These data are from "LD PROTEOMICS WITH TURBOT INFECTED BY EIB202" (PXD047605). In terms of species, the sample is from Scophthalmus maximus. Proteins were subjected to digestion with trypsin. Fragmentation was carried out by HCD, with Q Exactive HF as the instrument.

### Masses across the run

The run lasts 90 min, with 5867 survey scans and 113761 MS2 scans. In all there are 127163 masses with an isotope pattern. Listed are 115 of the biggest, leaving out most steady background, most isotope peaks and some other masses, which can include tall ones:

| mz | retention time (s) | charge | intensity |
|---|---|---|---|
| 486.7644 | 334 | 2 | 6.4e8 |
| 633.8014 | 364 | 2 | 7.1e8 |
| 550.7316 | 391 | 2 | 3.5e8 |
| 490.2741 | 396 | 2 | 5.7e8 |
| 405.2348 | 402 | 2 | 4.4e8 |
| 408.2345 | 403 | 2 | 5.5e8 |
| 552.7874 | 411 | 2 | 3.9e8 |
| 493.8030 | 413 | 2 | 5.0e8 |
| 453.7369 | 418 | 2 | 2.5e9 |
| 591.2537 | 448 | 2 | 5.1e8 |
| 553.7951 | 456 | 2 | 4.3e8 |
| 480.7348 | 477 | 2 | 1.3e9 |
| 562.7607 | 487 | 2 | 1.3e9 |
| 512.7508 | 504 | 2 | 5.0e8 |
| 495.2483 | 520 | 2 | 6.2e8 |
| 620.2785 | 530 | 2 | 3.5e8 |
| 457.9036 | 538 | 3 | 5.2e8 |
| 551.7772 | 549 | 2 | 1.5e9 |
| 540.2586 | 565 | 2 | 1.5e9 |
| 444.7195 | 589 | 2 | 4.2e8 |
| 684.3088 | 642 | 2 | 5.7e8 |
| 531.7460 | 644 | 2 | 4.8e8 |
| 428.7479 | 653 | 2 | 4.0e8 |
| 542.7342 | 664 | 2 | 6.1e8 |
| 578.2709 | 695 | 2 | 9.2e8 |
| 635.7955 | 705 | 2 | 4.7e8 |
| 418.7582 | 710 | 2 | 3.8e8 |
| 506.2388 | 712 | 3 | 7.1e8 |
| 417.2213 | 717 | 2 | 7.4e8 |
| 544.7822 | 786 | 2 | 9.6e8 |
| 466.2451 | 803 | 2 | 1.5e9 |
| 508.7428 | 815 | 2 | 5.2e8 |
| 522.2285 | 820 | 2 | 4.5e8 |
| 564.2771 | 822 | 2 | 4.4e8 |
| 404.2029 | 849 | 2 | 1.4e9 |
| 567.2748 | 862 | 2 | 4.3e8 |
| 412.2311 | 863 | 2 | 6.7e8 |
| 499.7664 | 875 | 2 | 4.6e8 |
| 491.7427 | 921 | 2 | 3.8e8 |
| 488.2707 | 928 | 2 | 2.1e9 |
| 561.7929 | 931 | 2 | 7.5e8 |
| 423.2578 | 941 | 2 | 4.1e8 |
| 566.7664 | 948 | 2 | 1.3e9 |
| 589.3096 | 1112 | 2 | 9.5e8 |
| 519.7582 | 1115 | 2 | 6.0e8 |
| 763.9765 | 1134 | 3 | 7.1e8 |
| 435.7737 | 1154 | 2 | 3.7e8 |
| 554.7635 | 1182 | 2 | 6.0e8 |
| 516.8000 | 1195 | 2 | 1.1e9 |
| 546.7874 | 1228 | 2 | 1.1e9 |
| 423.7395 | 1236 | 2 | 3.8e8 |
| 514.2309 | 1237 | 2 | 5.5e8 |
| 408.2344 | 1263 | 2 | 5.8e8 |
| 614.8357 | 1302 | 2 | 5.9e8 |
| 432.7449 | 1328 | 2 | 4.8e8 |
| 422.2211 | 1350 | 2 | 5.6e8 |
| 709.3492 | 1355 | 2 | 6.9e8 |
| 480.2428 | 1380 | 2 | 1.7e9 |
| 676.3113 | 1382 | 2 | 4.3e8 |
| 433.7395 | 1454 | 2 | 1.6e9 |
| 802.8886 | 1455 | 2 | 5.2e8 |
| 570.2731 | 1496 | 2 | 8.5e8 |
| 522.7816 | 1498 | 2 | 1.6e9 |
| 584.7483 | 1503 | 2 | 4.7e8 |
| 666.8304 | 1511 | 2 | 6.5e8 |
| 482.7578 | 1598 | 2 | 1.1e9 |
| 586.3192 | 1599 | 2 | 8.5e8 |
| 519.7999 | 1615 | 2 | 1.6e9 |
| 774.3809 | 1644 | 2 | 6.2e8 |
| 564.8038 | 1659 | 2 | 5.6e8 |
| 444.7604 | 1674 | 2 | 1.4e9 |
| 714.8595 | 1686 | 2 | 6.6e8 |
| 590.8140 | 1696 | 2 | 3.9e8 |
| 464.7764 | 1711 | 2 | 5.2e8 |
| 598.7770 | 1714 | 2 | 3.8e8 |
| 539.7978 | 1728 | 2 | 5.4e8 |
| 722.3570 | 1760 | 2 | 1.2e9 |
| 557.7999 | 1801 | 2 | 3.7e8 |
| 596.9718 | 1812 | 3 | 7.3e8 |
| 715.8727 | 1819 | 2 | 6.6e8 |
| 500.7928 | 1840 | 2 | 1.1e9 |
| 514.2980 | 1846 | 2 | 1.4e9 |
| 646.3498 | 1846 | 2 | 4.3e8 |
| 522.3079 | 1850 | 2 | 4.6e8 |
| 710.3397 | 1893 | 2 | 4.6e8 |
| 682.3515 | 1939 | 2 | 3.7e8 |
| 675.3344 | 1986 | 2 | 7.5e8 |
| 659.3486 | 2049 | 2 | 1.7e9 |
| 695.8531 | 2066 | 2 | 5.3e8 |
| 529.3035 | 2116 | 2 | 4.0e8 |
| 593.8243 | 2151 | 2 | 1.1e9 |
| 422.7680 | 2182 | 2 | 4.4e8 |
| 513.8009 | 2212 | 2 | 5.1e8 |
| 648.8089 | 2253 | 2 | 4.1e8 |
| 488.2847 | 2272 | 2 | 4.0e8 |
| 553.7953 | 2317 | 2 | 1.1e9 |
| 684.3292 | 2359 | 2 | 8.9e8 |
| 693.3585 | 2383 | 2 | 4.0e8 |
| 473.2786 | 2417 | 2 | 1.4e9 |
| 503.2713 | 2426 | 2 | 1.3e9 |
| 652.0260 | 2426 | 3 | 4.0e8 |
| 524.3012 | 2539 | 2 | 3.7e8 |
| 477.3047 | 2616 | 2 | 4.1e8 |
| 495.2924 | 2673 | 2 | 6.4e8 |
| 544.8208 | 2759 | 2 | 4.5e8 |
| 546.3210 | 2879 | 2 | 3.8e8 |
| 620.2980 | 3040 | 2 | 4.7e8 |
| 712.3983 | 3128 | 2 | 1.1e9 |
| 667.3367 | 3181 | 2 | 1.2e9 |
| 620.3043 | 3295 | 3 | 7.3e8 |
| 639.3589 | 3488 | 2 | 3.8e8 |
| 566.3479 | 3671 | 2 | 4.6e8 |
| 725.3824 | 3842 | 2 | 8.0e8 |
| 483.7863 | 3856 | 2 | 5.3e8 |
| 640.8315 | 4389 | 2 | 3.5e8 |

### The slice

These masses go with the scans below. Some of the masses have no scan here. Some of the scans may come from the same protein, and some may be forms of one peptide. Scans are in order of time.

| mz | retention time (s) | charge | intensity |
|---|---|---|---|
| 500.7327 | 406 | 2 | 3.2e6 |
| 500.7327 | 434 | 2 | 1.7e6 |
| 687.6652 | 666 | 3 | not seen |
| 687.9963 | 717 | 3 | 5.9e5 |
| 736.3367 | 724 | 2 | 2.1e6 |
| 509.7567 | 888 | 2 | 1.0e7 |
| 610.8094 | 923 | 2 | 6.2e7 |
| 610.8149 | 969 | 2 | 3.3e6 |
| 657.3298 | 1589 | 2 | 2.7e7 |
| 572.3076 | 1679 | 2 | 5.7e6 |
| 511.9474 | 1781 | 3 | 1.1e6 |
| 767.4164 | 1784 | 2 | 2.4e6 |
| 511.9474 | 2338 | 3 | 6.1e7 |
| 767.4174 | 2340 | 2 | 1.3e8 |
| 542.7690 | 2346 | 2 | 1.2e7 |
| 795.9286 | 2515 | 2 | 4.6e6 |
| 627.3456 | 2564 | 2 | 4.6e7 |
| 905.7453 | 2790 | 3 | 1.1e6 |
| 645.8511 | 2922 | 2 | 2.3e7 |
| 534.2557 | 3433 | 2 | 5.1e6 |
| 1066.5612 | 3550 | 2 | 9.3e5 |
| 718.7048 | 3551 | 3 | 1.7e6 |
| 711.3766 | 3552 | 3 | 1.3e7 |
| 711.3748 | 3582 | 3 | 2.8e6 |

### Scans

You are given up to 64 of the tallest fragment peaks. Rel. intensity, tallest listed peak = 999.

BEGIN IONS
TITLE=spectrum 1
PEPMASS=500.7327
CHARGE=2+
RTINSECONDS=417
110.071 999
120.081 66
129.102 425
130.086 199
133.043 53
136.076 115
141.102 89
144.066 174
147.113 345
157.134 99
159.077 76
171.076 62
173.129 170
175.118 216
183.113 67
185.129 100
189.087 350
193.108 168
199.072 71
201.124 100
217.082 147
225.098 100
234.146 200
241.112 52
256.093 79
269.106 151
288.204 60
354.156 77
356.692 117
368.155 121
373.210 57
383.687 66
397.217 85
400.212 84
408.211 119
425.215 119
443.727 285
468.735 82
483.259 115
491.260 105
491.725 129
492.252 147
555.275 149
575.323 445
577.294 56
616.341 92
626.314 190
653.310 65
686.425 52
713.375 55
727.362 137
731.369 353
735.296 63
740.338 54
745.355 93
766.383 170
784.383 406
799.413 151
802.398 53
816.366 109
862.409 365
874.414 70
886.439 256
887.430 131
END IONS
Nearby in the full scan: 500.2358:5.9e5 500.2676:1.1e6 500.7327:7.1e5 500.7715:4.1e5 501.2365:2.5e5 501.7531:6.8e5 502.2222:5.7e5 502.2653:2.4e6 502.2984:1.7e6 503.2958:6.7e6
Peptide: DTGTAFSSSK 0.99
Annotated peaks: 147.113: y1; 234.146: y2; 408.211: y4; 555.275: y5; 626.314: y6; 727.362: y7; 784.383: y8; 217.082: b2; 129.102: y1-H2O; 130.086: y1-NH3; 383.687: y8-H2O²⁺; 199.072: b2-H2O; 256.093: b3-H2O; 189.087: a2; 491.725: precursor-H2O²⁺; 120.081: imm F
Probable second peptide in the scan: LSSHPMLSK [z=2] - 201.124: b2; 425.215: b4; 575.323: y5; 653.310: b6; 799.413: y7; 886.439: y8

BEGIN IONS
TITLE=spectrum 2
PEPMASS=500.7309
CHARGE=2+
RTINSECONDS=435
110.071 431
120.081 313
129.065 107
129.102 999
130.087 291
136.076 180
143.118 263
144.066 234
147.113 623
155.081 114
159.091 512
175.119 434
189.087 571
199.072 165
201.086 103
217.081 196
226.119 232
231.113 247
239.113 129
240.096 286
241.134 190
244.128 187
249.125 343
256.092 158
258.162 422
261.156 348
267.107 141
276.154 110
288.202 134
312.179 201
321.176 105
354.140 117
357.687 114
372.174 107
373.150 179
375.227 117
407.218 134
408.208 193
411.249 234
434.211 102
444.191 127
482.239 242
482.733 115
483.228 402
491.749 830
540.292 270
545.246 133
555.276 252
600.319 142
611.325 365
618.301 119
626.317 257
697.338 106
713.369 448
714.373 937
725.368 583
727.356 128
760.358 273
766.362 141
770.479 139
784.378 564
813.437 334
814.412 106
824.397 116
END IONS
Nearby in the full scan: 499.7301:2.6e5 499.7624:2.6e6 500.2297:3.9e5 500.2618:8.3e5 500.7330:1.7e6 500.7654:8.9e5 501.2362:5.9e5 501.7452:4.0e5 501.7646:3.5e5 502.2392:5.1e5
The same precursor as scan 1 and at about the same time. The peaks in common include scan 1's b2, y1, y4, y5, y6, y7 and y8.
Peptide: DTGTAFSSSK 0.99
Annotated peaks: 147.113: y1; 321.176: y3; 408.208: y4; 555.276: y5; 626.317: y6; 727.356: y7; 784.378: y8; 217.081: b2; 129.102: y1-H2O; 130.087: y1-NH3; 766.362: y8-H2O; 434.211: y9-H2O²⁺; 199.072: b2-H2O; 256.092: b3-H2O; 189.087: a2; 120.081: imm F

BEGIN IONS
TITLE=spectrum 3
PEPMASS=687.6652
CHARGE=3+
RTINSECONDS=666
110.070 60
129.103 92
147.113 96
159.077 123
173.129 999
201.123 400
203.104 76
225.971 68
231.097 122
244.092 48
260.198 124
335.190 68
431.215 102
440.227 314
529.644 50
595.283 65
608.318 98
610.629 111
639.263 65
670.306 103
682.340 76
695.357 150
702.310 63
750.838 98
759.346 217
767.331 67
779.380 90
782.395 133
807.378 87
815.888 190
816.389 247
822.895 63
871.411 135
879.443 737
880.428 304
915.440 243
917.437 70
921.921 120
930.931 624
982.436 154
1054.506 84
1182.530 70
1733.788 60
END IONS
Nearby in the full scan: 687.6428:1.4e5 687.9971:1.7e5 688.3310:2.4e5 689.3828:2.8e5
Peptide: SITELGGHGDSQPSSSSVSTK 0.99
Annotated peaks: 147.113: y1; 335.190: y3; 608.318: y6; 695.357: y7; 782.395: y8; 879.443: y9; 440.227: y9²⁺; 759.346: y16²⁺; 815.888: y17²⁺; 930.931: y19²⁺; 201.123: b2; 431.215: b4; 1182.530: b12; 129.103: y1-H2O; 750.838: y16-NH3²⁺; 807.378: y17-NH3²⁺; 871.411: y18-H2O²⁺; 921.921: y19-H2O²⁺; 173.129: a2; 203.104: TE-CO internal; 231.097: TE internal; 110.070: imm H; 816.389: y17²⁺+i

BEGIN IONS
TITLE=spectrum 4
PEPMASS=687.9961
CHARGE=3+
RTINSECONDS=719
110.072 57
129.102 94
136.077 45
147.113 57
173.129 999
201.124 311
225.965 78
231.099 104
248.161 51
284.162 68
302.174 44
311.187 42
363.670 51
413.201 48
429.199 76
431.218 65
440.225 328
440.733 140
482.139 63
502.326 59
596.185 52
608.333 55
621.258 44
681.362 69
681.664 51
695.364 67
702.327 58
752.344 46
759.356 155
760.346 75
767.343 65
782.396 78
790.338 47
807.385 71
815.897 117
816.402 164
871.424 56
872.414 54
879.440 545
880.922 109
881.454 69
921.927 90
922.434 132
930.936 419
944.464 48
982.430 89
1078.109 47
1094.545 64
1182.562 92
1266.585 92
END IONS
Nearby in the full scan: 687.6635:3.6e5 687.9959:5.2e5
Peptide: SITELGGHGDSQPSSSSVSTK as its M+1 isotope 0.99
Annotated peaks: 147.113: y1; 248.161: y2; 608.333: y6; 695.364: y7; 782.396: y8; 879.440: y9; 440.225: y9²⁺; 1094.545: y11; 1266.585: y13; 702.327: y14²⁺; 759.356: y16²⁺; 815.897: y17²⁺; 930.936: y19²⁺; 201.124: b2; 302.174: b3; 431.218: b4; 1182.562: b12; 129.102: y1-H2O; 807.385: y17-NH3²⁺; 871.424: y18-H2O²⁺; 921.927: y19-H2O²⁺; 922.434: y19-NH3²⁺; 284.162: b3-H2O; 413.201: b4-H2O; 173.129: a2; 681.664: precursor-H2O³⁺; 231.099: TE internal; 110.072: imm H; 816.402: y17²⁺+i

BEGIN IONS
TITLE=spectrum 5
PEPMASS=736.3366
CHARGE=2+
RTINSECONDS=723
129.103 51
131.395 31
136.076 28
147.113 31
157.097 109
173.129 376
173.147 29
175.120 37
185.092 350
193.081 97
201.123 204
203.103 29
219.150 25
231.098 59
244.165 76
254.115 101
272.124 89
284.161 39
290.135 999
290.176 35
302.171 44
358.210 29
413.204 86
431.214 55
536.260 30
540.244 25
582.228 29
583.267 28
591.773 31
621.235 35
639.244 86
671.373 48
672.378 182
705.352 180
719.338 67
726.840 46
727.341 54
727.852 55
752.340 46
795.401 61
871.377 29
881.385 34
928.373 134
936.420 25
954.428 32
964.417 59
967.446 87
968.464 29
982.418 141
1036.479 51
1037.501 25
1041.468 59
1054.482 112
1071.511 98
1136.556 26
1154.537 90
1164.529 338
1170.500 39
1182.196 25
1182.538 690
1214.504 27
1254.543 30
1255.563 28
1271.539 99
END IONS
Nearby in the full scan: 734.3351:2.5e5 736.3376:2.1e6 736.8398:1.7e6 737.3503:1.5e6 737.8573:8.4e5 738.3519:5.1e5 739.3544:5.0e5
Against scan 3, the neutral mass is about 589.32 Da lighter. The peaks in common include scan 3's b2, b4 and b12. Shifted by that mass: scan 3's y8 to 193.081 (y2 here), y9 to 290.135 (y3 here).
Peptide: SITELGGHGDSQPSS 0.99
Annotated peaks: 193.081: y2; 290.135: y3; 928.373: y10; 1041.468: y11; 1170.500: y12; 1271.539: y13; 201.123: b2; 302.171: b3; 431.214: b4; 795.401: b8; 967.446: b10; 1054.482: b11; 1182.538: b12; 591.773: b12²⁺; 272.124: y3-H2O; 284.161: b3-H2O; 413.204: b4-H2O; 1036.479: b11-H2O; 1164.529: b12-H2O; 173.129: a2; 1154.537: a12; 157.097: PS-CO internal; 185.092: PS internal; 203.103: TE-CO internal; 231.098: TE internal

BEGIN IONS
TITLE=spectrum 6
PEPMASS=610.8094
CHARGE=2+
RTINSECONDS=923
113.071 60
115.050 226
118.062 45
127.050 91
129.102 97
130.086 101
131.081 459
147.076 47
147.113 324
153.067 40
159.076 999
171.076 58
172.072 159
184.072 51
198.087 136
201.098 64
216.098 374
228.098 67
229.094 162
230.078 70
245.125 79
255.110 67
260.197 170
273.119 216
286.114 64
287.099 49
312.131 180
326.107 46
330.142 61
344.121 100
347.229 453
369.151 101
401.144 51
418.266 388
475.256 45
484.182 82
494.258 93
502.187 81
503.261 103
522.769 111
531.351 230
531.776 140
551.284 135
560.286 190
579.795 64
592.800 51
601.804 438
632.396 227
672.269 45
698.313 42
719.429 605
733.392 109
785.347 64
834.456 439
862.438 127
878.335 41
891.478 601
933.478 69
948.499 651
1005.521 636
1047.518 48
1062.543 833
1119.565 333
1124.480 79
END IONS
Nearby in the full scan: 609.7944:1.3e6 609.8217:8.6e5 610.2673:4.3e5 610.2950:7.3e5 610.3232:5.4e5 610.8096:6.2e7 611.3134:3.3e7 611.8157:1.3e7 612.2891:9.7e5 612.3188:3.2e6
Peptide: TGGGGGDSTLASLK 0.99
Annotated peaks: 147.113: y1; 260.197: y2; 347.229: y3; 418.266: y4; 531.351: y5; 632.396: y6; 719.429: y7; 834.456: y8; 891.478: y9; 948.499: y10; 1005.521: y11; 503.261: y11²⁺; 1062.543: y12; 531.776: y12²⁺; 1119.565: y13; 560.286: y13²⁺; 159.076: b2; 216.098: b3; 273.119: b4; 330.142: b5; 502.187: b7; 129.102: y1-H2O; 130.086: y1-NH3; 494.258: y11-H2O²⁺; 522.769: y12-H2O²⁺; 551.284: y13-H2O²⁺; 198.087: b3-H2O; 255.110: b4-H2O; 312.131: b5-H2O; 369.151: b6-H2O; 484.182: b7-H2O; 785.347: b10-H2O; 131.081: a2; 245.125: a4; 601.804: precursor-H2O²⁺; 115.050: GG internal; 172.072: GGG internal; 229.094: GGGG internal; 230.078: GGD internal; 287.099: GGGD internal

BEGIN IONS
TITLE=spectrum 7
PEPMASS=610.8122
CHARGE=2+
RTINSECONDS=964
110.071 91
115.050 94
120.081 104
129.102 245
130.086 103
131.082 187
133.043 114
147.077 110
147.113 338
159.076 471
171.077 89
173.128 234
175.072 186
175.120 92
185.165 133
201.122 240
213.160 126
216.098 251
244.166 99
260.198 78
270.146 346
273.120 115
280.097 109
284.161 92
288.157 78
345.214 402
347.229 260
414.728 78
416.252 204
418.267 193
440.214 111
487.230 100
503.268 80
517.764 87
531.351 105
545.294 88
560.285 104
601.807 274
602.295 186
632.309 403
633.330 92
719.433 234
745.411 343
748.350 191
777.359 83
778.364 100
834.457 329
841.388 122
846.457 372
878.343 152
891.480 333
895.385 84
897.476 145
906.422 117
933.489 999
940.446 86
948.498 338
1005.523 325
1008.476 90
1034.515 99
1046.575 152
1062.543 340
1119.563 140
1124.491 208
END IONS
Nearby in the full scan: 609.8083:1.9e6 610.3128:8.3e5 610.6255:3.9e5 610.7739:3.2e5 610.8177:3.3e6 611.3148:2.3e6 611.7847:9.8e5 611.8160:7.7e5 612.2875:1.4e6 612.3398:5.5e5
The same precursor as scan 6. Recurring here: that scan's y8, y9, y10, y11, y11²⁺, y12, y13 and y13²⁺.
Peptide: TGGGGGDSTLASLK 0.99
Annotated peaks: 147.113: y1; 260.198: y2; 347.229: y3; 418.267: y4; 531.351: y5; 719.433: y7; 834.457: y8; 891.480: y9; 948.498: y10; 1005.523: y11; 503.268: y11²⁺; 1062.543: y12; 1119.563: y13; 560.285: y13²⁺; 159.076: b2; 216.098: b3; 273.120: b4; 129.102: y1-H2O; 130.086: y1-NH3; 131.082: a2; 601.807: precursor-H2O²⁺; 602.295: precursor-NH3²⁺
Probable second peptide in the scan: SSISTLSEAPTK [z=2] - 175.072: b2; 288.157: b3; 345.214: y3; 416.252: y4; 545.294: y5; 745.411: y7; 846.457: y8; 933.489: y9; 1046.575: y10

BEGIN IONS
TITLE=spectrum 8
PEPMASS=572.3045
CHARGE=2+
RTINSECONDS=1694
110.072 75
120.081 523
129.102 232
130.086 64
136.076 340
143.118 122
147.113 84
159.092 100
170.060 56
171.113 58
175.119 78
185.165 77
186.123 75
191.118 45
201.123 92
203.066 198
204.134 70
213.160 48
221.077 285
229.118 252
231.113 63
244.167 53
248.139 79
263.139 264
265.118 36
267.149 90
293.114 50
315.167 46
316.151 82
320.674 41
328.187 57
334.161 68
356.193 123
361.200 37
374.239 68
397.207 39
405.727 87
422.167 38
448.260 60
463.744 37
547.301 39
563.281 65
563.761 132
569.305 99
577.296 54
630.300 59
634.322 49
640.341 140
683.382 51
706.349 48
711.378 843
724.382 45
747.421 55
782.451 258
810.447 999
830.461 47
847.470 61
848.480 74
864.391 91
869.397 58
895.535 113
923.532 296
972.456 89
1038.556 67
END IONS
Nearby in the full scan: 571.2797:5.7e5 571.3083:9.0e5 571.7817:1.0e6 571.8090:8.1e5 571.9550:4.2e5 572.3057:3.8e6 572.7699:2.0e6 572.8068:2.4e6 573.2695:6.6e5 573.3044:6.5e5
Peptide: SRPLDAAVLDS 0.99
Annotated peaks: 221.077: y2; 334.161: y3; 569.305: b5; 640.341: b6; 320.674: b6²⁺; 711.378: b7; 356.193: b7²⁺; 810.447: b8; 405.727: b8²⁺; 923.532: b9; 1038.556: b10; 203.066: y2-H2O; 316.151: y3-H2O; 683.382: a7; 782.451: a8; 895.535: a9; 143.118: AV-CO internal; 171.113: AV internal; 185.165: VL-CO internal; 201.123: LD-CO internal; 213.160: VL internal; 229.118: LD internal; 328.187: VLD internal; 397.207: PLDA internal

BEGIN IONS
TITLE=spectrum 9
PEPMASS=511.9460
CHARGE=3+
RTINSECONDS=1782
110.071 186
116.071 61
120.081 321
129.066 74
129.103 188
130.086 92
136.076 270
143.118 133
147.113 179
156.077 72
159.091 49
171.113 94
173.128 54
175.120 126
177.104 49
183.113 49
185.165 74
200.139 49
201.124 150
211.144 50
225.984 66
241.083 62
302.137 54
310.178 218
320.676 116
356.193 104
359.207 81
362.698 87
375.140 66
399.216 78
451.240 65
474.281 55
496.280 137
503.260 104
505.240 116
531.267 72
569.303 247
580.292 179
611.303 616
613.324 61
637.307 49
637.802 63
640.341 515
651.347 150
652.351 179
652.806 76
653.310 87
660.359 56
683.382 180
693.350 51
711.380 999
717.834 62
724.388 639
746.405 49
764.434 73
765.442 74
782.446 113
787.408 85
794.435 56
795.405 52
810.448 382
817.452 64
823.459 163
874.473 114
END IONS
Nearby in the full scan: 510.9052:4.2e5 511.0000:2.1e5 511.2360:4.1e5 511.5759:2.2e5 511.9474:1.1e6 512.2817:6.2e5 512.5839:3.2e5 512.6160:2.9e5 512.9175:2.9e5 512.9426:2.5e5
Against scan 8, this peptide measures about 390.22 Da heavier. Recurring here: that scan's b5, b6, b6²⁺, b7, b7²⁺ and b8. Shifted by that mass: scan 8's y2 to 611.303 (y5 here), y3 to 724.388 (y6 here).
Peptide: SRPLDAAVLDSVYK 0.99
Annotated peaks: 147.113: y1; 310.178: y2; 496.280: y4; 611.303: y5; 724.388: y6; 362.698: y6²⁺; 823.459: y7; 569.303: b5; 640.341: b6; 320.676: b6²⁺; 711.380: b7; 356.193: b7²⁺; 810.448: b8; 129.103: y1-H2O; 130.086: y1-NH3; 683.382: a7; 143.118: AV-CO internal; 171.113: AV internal; 211.144: PL internal; 302.137: DSV internal; 136.076: imm Y

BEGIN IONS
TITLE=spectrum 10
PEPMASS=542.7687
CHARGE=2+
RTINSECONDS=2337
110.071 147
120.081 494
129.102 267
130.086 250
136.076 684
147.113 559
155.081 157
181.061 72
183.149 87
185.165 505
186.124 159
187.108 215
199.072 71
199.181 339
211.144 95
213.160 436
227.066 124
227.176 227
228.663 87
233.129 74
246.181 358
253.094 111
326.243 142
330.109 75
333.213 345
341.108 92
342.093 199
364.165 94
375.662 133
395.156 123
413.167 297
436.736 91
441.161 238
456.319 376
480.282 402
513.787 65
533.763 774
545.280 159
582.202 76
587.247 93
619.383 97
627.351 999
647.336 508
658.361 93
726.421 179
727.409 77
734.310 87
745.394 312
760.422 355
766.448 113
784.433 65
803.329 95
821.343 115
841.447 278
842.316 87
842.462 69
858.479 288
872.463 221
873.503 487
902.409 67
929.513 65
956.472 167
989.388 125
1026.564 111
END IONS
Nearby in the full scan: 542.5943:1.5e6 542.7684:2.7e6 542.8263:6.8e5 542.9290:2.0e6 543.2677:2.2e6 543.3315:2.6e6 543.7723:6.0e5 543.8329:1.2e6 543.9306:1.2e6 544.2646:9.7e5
Peptide: QDDVFFSVK 0.99
Annotated peaks: 147.113: y1; 246.181: y2; 333.213: y3; 480.282: y4; 627.351: y5; 726.421: y6; 841.447: y7; 956.472: y8; 129.102: y1-H2O; 130.086: y1-NH3; 227.066: b2-NH3; 341.108: b3-H2O; 342.093: b3-NH3; 441.161: b4-NH3; 587.247: b5-H2O; 734.310: b6-H2O; 821.343: b7-H2O; 533.763: precursor-H2O²⁺; 187.108: SV internal; 120.081: imm F
Probable second peptide in the scan: EAM[Oxidation]DHPYFYPIVK [z=3] - 456.319: y4; 619.383: y5; 766.448: y6; 929.513: y7; 1026.564: y8

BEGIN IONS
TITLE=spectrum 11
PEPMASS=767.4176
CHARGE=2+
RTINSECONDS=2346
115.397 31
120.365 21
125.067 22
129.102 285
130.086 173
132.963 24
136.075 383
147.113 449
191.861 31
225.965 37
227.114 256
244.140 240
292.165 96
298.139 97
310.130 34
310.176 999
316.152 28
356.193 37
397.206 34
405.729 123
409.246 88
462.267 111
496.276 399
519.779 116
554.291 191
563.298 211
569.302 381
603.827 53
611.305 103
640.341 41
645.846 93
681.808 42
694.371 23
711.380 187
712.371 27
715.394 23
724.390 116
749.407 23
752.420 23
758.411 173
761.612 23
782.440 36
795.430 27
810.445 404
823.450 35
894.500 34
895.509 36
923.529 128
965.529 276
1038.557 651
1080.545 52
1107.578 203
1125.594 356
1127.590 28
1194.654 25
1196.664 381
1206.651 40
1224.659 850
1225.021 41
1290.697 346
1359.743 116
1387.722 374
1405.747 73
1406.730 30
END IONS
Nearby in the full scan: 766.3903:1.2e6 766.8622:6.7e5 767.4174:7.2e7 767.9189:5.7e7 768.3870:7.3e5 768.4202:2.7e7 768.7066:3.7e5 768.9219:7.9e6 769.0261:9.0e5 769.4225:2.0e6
Same neutral mass as scan 9, in a different charge state, but 9 min later. The peaks in common include scan 9's b7²⁺, b8, y1, y2, y4, y5, y6 and y7.
Peptide: SRPLDAAVLDSVYK 0.99
Annotated peaks: 147.113: y1; 310.176: y2; 409.246: y3; 496.276: y4; 611.305: y5; 724.390: y6; 823.450: y7; 894.500: y8; 965.529: y9; 1080.545: y10; 1290.697: y12; 645.846: y12²⁺; 244.140: b2; 569.302: b5; 640.341: b6; 711.380: b7; 356.193: b7²⁺; 810.445: b8; 405.729: b8²⁺; 923.529: b9; 462.267: b9²⁺; 1038.557: b10; 519.779: b10²⁺; 1125.594: b11; 563.298: b11²⁺; 1224.659: b12; 1387.722: b13; 694.371: b13²⁺; 129.102: y1-H2O; 130.086: y1-NH3; 292.165: y2-H2O; 715.394: y13-NH3²⁺; 227.114: b2-NH3; 1107.578: b11-H2O; 554.291: b11-H2O²⁺; 1206.651: b12-H2O; 603.827: b12-H2O²⁺; 1196.664: a12; 758.411: precursor-H2O²⁺; 298.139: LDS-H2O internal; 316.152: LDS internal; 397.206: PLDA internal; 136.075: imm Y; 895.509: y8+i

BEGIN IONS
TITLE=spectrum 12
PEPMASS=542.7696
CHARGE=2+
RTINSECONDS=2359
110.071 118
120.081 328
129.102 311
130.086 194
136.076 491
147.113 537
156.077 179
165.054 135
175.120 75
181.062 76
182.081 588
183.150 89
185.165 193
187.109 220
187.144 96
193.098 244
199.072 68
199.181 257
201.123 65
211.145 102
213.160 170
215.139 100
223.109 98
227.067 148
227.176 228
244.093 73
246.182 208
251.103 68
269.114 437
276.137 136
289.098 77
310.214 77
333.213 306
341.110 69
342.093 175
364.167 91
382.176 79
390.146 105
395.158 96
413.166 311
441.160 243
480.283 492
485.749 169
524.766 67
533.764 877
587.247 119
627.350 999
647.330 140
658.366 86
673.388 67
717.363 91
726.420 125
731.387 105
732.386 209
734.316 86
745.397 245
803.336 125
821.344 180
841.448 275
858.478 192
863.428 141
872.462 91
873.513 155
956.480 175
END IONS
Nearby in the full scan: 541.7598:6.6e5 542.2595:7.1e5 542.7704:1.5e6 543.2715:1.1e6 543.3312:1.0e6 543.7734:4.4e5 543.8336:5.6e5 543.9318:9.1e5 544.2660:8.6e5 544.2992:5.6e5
Same precursor as scan 10 and at about the same time. The peaks in common include that scan's y1, y2, y3, y4, y5, y6, y7 and y8.
Peptide: QDDVFFSVK 0.99
Annotated peaks: 147.113: y1; 246.182: y2; 333.213: y3; 480.283: y4; 627.350: y5; 726.420: y6; 841.448: y7; 956.480: y8; 244.093: b2; 129.102: y1-H2O; 130.086: y1-NH3; 227.067: b2-NH3; 341.110: b3-H2O; 342.093: b3-NH3; 441.160: b4-NH3; 587.247: b5-H2O; 734.316: b6-H2O; 821.344: b7-H2O; 533.764: precursor-H2O²⁺; 187.109: SV internal; 364.167: FFS-H2O internal; 382.176: FFS internal; 120.081: imm F

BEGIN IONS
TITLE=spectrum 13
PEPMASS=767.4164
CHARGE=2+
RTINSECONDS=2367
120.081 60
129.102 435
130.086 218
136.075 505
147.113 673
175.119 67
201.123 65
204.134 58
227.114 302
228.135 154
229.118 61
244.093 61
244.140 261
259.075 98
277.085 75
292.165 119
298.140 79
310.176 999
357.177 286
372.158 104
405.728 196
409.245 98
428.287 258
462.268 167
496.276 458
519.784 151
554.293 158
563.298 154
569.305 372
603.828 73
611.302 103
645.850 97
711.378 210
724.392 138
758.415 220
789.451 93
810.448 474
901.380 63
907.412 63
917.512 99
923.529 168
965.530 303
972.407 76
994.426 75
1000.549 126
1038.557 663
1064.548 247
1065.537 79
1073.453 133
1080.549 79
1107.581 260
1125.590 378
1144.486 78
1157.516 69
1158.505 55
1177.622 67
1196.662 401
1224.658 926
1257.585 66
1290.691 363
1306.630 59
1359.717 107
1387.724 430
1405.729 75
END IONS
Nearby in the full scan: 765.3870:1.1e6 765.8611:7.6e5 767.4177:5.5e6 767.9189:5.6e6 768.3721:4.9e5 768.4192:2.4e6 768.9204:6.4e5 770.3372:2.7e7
Same neutral mass as scan 9, in a different charge state, but 10 min later. The peaks in common include that scan's b5, b7, b8, y1, y2, y4, y5 and y6.
Peptide: SRPLDAAVLDSVYK 0.99
Annotated peaks: 147.113: y1; 310.176: y2; 409.245: y3; 496.276: y4; 611.302: y5; 724.392: y6; 965.530: y9; 1080.549: y10; 1290.691: y12; 645.850: y12²⁺; 244.140: b2; 569.305: b5; 711.378: b7; 810.448: b8; 405.728: b8²⁺; 923.529: b9; 462.268: b9²⁺; 1038.557: b10; 519.784: b10²⁺; 1125.590: b11; 563.298: b11²⁺; 1224.658: b12; 1387.724: b13; 129.102: y1-H2O; 130.086: y1-NH3; 292.165: y2-H2O; 227.114: b2-NH3; 1107.581: b11-H2O; 554.293: b11-H2O²⁺; 603.828: b12-H2O²⁺; 1196.662: a12; 758.415: precursor-H2O²⁺; 201.123: LD-CO internal; 229.118: LD internal; 357.177: DAAV internal; 136.075: imm Y

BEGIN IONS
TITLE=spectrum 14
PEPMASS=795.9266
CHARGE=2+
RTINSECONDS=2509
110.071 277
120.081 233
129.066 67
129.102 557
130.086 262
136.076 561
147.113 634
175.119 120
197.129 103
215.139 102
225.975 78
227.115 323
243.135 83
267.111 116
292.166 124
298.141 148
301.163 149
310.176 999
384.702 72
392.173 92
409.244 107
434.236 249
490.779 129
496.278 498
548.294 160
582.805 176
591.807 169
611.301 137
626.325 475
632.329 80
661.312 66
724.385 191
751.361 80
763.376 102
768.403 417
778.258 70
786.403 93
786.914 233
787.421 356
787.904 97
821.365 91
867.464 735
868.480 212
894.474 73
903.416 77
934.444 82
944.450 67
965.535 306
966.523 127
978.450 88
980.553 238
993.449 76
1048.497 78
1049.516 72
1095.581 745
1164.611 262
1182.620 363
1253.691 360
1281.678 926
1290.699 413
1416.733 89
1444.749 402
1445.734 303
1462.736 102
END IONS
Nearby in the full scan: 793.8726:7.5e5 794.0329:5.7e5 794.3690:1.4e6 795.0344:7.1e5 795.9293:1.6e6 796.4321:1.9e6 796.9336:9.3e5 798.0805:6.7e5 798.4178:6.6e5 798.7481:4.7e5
Peptide: [Carbamidomethyl]-SRPLDAAVLDSVYK 0.50
Annotated peaks: 147.113: y1; 310.176: y2; 409.244: y3; 496.278: y4; 611.301: y5; 724.385: y6; 965.535: y9; 1290.699: y12; 301.163: b2; 626.325: b5; 768.403: b7; 384.702: b7²⁺; 867.464: b8; 434.236: b8²⁺; 980.553: b9; 490.779: b9²⁺; 1095.581: b10; 548.294: b10²⁺; 1182.620: b11; 591.807: b11²⁺; 1281.678: b12; 1444.749: b13; 129.102: y1-H2O; 130.086: y1-NH3; 292.166: y2-H2O; 751.361: b7-NH3; 1164.611: b11-H2O; 582.805: b11-H2O²⁺; 632.329: b12-H2O²⁺; 1253.691: a12; 786.914: precursor-H2O²⁺; 787.421: precursor-NH3²⁺; 136.076: imm Y

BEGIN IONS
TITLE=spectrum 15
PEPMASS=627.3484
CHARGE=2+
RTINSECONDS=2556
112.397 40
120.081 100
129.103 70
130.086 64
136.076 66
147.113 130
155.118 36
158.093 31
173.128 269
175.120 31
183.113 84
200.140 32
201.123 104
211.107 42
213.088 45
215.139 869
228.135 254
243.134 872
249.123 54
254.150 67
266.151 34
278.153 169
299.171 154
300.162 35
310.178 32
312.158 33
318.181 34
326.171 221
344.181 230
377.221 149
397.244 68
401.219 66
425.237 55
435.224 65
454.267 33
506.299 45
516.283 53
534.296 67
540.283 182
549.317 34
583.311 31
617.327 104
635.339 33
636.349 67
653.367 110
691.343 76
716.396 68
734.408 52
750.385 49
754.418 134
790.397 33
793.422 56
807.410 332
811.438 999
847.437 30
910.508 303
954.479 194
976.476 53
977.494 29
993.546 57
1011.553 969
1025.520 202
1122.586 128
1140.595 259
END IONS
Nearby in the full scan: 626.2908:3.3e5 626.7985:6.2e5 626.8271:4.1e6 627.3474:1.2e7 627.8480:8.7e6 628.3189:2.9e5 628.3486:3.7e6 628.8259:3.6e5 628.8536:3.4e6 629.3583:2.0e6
Peptide: IETVGTLYVMK 0.90
Annotated peaks: 147.113: y1; 278.153: y2; 377.221: y3; 540.283: y4; 653.367: y5; 754.418: y6; 811.438: y7; 910.508: y8; 1011.553: y9; 1140.595: y10; 243.134: b2; 344.181: b3; 129.103: y1-H2O; 130.086: y1-NH3; 793.422: y7-H2O; 993.546: y9-H2O; 1122.586: y10-H2O; 326.171: b3-H2O; 425.237: b4-H2O; 583.311: b6-H2O; 215.139: a2; 173.128: TV-CO internal; 183.113: TV-H2O internal; 201.123: TV internal; 435.224: GTLY internal; 136.076: imm Y

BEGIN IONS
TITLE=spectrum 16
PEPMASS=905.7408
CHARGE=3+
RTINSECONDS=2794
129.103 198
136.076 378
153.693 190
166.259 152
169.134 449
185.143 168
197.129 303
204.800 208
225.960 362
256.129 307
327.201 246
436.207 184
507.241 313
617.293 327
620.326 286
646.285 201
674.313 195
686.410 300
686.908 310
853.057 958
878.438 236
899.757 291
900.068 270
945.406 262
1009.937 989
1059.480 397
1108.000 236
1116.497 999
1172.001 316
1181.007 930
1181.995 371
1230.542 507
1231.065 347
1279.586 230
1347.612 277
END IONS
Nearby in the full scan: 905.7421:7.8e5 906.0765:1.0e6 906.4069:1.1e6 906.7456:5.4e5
Peptide: TGPVENVEEVYEGGPEC[Carbamidomethyl]QVIADSSK plus a sodium ion in place of a proton (+21.982 Da), site not determined 0.40
Annotated peaks: 436.207: y4; 507.241: y5; 620.326: y6; 617.293: y11²⁺; 1347.612: y13; 674.313: y13²⁺; 945.406: y17²⁺; 1009.937: y18²⁺; 1059.480: y19²⁺; 1116.497: y20²⁺; 1181.007: y21²⁺; 1230.542: y22²⁺; 256.129: b3; 129.103: y1-H2O; 1172.001: y21-H2O²⁺; 900.068: precursor-NH3³⁺; 169.134: PV-CO internal; 197.129: PV internal; 136.076: imm Y

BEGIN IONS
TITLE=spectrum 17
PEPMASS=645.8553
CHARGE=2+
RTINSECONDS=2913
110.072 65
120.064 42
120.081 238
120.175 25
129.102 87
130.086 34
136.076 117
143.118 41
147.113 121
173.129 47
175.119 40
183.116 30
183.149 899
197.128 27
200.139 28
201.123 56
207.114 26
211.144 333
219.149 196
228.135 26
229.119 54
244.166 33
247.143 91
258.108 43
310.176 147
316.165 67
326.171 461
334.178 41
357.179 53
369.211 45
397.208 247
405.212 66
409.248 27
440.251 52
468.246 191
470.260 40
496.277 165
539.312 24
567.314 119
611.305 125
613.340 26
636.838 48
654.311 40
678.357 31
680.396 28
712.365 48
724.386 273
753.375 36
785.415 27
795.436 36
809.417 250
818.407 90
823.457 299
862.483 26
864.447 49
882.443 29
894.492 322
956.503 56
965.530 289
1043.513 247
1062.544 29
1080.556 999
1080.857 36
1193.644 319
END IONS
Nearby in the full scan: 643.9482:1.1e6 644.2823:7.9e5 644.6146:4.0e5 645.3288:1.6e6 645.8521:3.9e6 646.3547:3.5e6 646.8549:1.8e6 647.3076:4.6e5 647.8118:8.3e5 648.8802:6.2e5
Against scan 9, the neutral mass is about 243.12 Da lighter. Shared peaks include that scan's y1, y2, y4, y5, y6 and y7.
Peptide: PLDAAVLDSVYK 0.90
Annotated peaks: 147.113: y1; 310.176: y2; 409.248: y3; 496.277: y4; 611.305: y5; 724.386: y6; 823.457: y7; 894.492: y8; 965.530: y9; 1080.556: y10; 1193.644: y11; 211.144: b2; 326.171: b3; 397.208: b4; 468.246: b5; 567.314: b6; 680.396: b7; 129.102: y1-H2O; 130.086: y1-NH3; 1062.544: y10-H2O; 864.447: b9-H2O; 183.149: a2; 369.211: a4; 440.251: a5; 201.123: LD-CO internal; 229.119: LD internal; 258.108: DAA internal; 357.179: DAAV internal; 136.076: imm Y

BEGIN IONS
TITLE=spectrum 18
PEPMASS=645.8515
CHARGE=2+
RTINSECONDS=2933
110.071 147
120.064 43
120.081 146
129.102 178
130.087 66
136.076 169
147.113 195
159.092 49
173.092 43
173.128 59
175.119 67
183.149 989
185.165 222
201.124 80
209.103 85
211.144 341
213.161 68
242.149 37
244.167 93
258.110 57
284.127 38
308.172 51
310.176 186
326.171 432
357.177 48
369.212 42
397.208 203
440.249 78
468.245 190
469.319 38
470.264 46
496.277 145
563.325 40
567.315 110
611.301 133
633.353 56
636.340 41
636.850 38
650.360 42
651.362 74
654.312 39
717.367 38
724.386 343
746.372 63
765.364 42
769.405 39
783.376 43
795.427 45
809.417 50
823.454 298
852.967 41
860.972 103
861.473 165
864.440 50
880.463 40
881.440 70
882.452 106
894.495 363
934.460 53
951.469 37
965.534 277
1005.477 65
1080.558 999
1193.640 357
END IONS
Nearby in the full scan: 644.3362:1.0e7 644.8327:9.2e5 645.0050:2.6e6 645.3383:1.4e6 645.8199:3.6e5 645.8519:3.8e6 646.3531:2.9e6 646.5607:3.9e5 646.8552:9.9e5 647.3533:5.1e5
The same precursor as scan 17 and at about the same time. Shared peaks include that scan's y4, y5, y6, y7, y8, y9, y10 and y11.
Peptide: PLDAAVLDSVYK 0.99
Annotated peaks: 147.113: y1; 310.176: y2; 496.277: y4; 611.301: y5; 724.386: y6; 823.454: y7; 894.495: y8; 965.534: y9; 1080.558: y10; 1193.640: y11; 211.144: b2; 326.171: b3; 397.208: b4; 468.245: b5; 567.315: b6; 795.427: b8; 882.452: b9; 129.102: y1-H2O; 130.087: y1-NH3; 864.440: b9-H2O; 183.149: a2; 369.212: a4; 440.249: a5; 636.850: precursor-H2O²⁺; 185.165: VL-CO internal; 213.161: VL internal; 242.149: AAV internal; 258.110: DAA internal; 357.177: DAAV internal; 136.076: imm Y

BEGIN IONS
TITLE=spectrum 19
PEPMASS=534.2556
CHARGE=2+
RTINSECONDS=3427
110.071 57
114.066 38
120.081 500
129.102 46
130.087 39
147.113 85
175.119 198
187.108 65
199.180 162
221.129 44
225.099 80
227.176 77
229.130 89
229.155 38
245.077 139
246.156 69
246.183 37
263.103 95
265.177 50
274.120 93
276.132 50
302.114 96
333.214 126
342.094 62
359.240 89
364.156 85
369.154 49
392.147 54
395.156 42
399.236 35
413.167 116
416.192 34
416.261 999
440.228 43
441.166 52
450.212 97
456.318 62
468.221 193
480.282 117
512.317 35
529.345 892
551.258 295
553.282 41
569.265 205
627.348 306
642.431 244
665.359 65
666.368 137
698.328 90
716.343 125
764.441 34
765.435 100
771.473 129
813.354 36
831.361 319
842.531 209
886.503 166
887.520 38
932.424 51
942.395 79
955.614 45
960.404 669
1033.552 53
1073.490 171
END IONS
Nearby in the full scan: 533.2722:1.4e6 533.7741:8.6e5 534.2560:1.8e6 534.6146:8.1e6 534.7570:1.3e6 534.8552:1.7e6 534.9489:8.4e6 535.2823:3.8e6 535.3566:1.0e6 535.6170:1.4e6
Against scan 10, this peptide measures about 17.03 Da lighter. Shared peaks include that scan's y1, y2, y3, y4 and y5.
Peptide: [Gln->pyro-Glu]-QDDVFFSVK 0.99
Annotated peaks: 147.113: y1; 246.183: y2; 333.214: y3; 480.282: y4; 627.348: y5; 342.094: b3; 441.166: b4; 129.102: y1-H2O; 130.087: y1-NH3; 229.155: y2-NH3; 413.167: a4; 120.081: imm F
Probable second peptide in the scan: HSGSVTFDEILGIAR [z=3] - 175.119: y1; 225.099: b2; 246.156: y2; 359.240: y3; 369.154: b4; 416.261: y4; 468.221: b5; 529.345: y5; 569.265: b6; 642.431: y6; 716.343: b7; 771.473: y7; 831.361: b8; 886.503: y8; 960.404: b9; 1073.490: b10

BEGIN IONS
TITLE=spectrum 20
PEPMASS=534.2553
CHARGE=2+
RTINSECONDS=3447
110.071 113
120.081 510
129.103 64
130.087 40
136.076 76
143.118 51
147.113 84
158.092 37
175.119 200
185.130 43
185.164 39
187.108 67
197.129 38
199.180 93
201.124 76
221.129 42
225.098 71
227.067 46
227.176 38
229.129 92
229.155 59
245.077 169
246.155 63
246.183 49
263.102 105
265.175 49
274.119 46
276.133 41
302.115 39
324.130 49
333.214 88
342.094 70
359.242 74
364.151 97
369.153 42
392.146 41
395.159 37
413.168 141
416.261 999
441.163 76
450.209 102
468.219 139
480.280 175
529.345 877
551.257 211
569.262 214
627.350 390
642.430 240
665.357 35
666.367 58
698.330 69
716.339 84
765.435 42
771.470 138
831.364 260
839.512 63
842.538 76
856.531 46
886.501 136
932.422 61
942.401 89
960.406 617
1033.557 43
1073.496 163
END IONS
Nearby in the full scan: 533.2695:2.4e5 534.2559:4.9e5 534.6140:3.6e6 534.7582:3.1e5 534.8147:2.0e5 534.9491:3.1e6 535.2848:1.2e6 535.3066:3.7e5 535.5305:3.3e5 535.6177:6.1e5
Same precursor as scan 19 and at about the same time. Shared peaks include that scan's b3, b4, y1, y2, y3, y4 and y5.
Peptide: [Gln->pyro-Glu]-QDDVFFSVK 0.99
Annotated peaks: 147.113: y1; 246.183: y2; 333.214: y3; 480.280: y4; 627.350: y5; 227.067: b2; 342.094: b3; 441.163: b4; 129.103: y1-H2O; 130.087: y1-NH3; 229.155: y2-NH3; 413.168: a4; 120.081: imm F
Probable second peptide in the scan: HSGSVTFDEILGIAR [z=3] - 175.119: y1; 225.098: b2; 246.155: y2; 359.242: y3; 369.153: b4; 416.261: y4; 468.219: b5; 529.345: y5; 642.430: y6; 716.339: b7; 771.470: y7; 831.364: b8; 886.501: y8; 960.406: b9; 1073.496: b10

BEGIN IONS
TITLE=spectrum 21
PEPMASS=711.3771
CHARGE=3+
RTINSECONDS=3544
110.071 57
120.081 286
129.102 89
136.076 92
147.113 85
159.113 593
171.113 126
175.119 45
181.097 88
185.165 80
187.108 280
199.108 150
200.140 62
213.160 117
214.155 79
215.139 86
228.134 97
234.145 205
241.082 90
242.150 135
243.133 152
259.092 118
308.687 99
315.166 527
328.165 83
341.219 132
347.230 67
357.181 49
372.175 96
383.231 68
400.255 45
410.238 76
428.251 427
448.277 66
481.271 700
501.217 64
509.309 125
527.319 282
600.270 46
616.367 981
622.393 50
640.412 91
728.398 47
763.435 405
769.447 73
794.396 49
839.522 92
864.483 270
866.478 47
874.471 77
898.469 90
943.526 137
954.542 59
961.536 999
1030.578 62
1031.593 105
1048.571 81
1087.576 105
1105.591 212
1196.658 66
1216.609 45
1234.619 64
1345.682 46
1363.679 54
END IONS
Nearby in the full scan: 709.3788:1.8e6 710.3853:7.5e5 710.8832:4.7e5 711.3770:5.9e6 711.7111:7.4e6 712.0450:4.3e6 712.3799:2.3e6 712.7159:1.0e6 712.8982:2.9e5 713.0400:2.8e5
Peptide: SVQLVLEEEGSPTFPATISK 0.99
Annotated peaks: 147.113: y1; 234.145: y2; 347.230: y3; 448.277: y4; 616.367: y6; 308.687: y6²⁺; 763.435: y7; 864.483: y8; 961.536: y9; 481.271: y9²⁺; 1048.571: y10; 1105.591: y11; 1363.679: y13; 187.108: b2; 315.166: b3; 428.251: b4; 527.319: b5; 769.447: b7; 129.102: y1-H2O; 943.526: y9-H2O; 1087.576: y11-H2O; 794.396: y15-H2O²⁺; 410.238: b4-H2O; 509.309: b5-H2O; 622.393: b6-H2O; 159.113: a2; 400.255: a4; 171.113: PT-CO internal; 181.097: PT-H2O internal; 185.165: LV-CO internal; 199.108: PT internal; 200.140: VQ-CO internal; 213.160: LV internal; 214.155: QL-CO internal; 215.139: TI internal; 228.134: VQ internal; 241.082: EE-H2O internal; 242.150: QL internal; 243.133: LE internal; 259.092: EE internal; 341.219: VQL internal; 372.175: LEE internal; 383.231: PATI internal; 501.217: LEEE internal; 120.081: imm F

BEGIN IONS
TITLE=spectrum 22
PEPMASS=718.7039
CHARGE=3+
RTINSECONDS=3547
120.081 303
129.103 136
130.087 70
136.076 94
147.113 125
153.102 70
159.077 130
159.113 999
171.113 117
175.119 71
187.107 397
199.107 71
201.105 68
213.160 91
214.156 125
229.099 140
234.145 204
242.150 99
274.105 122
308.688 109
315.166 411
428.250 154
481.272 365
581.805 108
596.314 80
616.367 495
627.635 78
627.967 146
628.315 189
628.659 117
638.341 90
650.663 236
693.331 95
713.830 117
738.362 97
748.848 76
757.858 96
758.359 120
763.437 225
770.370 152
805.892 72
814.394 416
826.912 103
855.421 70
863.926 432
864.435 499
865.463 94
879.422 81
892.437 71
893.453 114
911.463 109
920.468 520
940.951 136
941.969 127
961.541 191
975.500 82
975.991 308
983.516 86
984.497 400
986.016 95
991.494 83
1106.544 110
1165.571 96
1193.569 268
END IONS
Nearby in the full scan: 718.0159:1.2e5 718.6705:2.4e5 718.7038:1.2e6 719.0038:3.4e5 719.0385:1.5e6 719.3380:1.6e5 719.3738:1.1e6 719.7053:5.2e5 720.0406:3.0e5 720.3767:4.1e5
Compared with scan 21, this peptide measures about 21.98 Da heavier. The peaks in common include that scan's b4, y1, y2, y6, y6²⁺, y7, y9 and y9²⁺.
Peptide: SVQLVLEEEGSPTFPATISK, carrying a sodium ion in place of a proton (+21.982 Da) at an undetermined site 0.90
Annotated peaks: 147.113: y1; 234.145: y2; 616.367: y6; 308.688: y6²⁺; 763.437: y7; 961.541: y9; 481.272: y9²⁺; 757.858: y14²⁺; 814.394: y15²⁺; 863.926: y16²⁺; 984.497: y18²⁺; 187.107: b2; 315.166: b3; 428.250: b4; 920.468: b8; 1106.544: b10; 1193.569: b11; 129.103: y1-H2O; 130.087: y1-NH3; 748.848: y14-H2O²⁺; 805.892: y15-NH3²⁺; 855.421: y16-NH3²⁺; 911.463: y17-H2O²⁺; 975.500: y18-H2O²⁺; 975.991: y18-NH3²⁺; 159.113: a2; 1165.571: a11; 171.113: PT-CO internal; 199.107: PT internal; 213.160: LV internal; 214.156: QL-CO internal; 242.150: QL internal; 274.105: EGS internal; 120.081: imm F; 758.359: y14²⁺+i; 864.435: y16²⁺+i

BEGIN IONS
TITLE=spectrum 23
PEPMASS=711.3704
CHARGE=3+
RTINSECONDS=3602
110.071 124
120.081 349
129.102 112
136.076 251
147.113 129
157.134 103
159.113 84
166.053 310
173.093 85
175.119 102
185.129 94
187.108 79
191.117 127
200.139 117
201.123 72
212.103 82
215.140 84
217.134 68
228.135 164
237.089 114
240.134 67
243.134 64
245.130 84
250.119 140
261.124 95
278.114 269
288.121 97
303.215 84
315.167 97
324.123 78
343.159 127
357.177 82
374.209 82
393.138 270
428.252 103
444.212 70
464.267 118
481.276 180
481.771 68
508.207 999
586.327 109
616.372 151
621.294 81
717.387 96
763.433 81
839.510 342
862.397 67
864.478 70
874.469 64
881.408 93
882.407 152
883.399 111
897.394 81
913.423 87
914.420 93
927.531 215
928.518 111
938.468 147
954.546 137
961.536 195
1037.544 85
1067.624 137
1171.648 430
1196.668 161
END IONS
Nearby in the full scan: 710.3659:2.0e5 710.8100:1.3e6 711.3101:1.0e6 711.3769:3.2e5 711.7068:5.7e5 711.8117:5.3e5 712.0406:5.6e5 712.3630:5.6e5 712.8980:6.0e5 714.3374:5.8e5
Same precursor as scan 21. The peaks in common include that scan's b3, b4, y1, y6, y7, y8, y9 and y9²⁺.
Peptide: SVQLVLEEEGSPTFPATISK 0.90
Annotated peaks: 147.113: y1; 616.372: y6; 763.433: y7; 864.478: y8; 961.536: y9; 481.276: y9²⁺; 187.108: b2; 315.167: b3; 428.252: b4; 129.102: y1-H2O; 159.113: a2; 120.081: imm F

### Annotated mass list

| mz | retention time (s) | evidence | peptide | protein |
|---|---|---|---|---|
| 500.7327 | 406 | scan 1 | DTGTAFSSSK | Putative fibrinogen alpha chain-like (A0A2U9B054) |
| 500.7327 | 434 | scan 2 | DTGTAFSSSK | Putative fibrinogen alpha chain-like (A0A2U9B054) |
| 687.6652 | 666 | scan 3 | SITELGGHGDSQPSSSSVSTK | Putative fibrinogen alpha chain-like (A0A2U9B054) |
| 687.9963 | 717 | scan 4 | SITELGGHGDSQPSSSSVSTK as its M+1 isotope | Putative fibrinogen alpha chain-like (A0A2U9B054) |
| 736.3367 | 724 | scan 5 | SITELGGHGDSQPSS | Putative fibrinogen alpha chain-like (A0A2U9B054) |
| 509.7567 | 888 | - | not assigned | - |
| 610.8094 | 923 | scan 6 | TGGGGGDSTLASLK | Putative fibrinogen alpha chain-like (A0A2U9B054) |
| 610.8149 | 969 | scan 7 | TGGGGGDSTLASLK | Putative fibrinogen alpha chain-like (A0A2U9B054) |
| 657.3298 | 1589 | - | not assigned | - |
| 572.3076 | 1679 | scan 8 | SRPLDAAVLDS | Putative fibrinogen alpha chain-like (A0A2U9B054) |
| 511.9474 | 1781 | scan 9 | SRPLDAAVLDSVYK | Putative fibrinogen alpha chain-like (A0A2U9B054) |
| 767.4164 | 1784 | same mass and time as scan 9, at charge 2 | SRPLDAAVLDSVYK | Putative fibrinogen alpha chain-like (A0A2U9B054) |
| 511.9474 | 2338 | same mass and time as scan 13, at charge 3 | SRPLDAAVLDSVYK | Putative fibrinogen alpha chain-like (A0A2U9B054) |
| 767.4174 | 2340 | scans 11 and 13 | SRPLDAAVLDSVYK | Putative fibrinogen alpha chain-like (A0A2U9B054) |
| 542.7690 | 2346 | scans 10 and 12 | QDDVFFSVK | Putative fibrinogen alpha chain-like (A0A2U9B054) |
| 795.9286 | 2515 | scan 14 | [Carbamidomethyl]-SRPLDAAVLDSVYK (only a guess) | Putative fibrinogen alpha chain-like (A0A2U9B054), if the peptide is right |
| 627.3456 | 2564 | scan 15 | IETVGTLYVMK | Putative fibrinogen alpha chain-like (A0A2U9B054) |
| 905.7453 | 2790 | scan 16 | TGPVENVEEVYEGGPEC[Carbamidomethyl]QVIADSSK and a sodium ion in place of a proton (+21.982 Da), position not fixed by the fragments (only a guess) | Putative fibrinogen alpha chain-like (A0A2U9B054), if the peptide is right |
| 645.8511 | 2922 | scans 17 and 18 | PLDAAVLDSVYK | Putative fibrinogen alpha chain-like (A0A2U9B054) |
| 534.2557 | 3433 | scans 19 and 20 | [Gln->pyro-Glu]-QDDVFFSVK | Putative fibrinogen alpha chain-like (A0A2U9B054) |
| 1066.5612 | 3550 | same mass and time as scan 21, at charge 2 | SVQLVLEEEGSPTFPATISK | Putative fibrinogen alpha chain-like (A0A2U9B054) |
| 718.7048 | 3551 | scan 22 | SVQLVLEEEGSPTFPATISK with a sodium ion in place of a proton (+21.982 Da) (unlocalised) | Putative fibrinogen alpha chain-like (A0A2U9B054) |
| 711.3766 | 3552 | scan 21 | SVQLVLEEEGSPTFPATISK | Putative fibrinogen alpha chain-like (A0A2U9B054) |
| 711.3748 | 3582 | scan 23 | SVQLVLEEEGSPTFPATISK | Putative fibrinogen alpha chain-like (A0A2U9B054) |

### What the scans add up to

- Scans 1, 2, 3, 4, 5, 6, 7, 8, 9, 10, 11, 12, 13, 15, 17, 18, 19, 20, 21, 22 and 23: 10 peptides of Putative fibrinogen alpha chain-like (SMAX5B_004442, A0A2U9B054). These scans cover residues 208-285 and 303-323 of its 892 residues. Scans 14 and 16 may belong here too.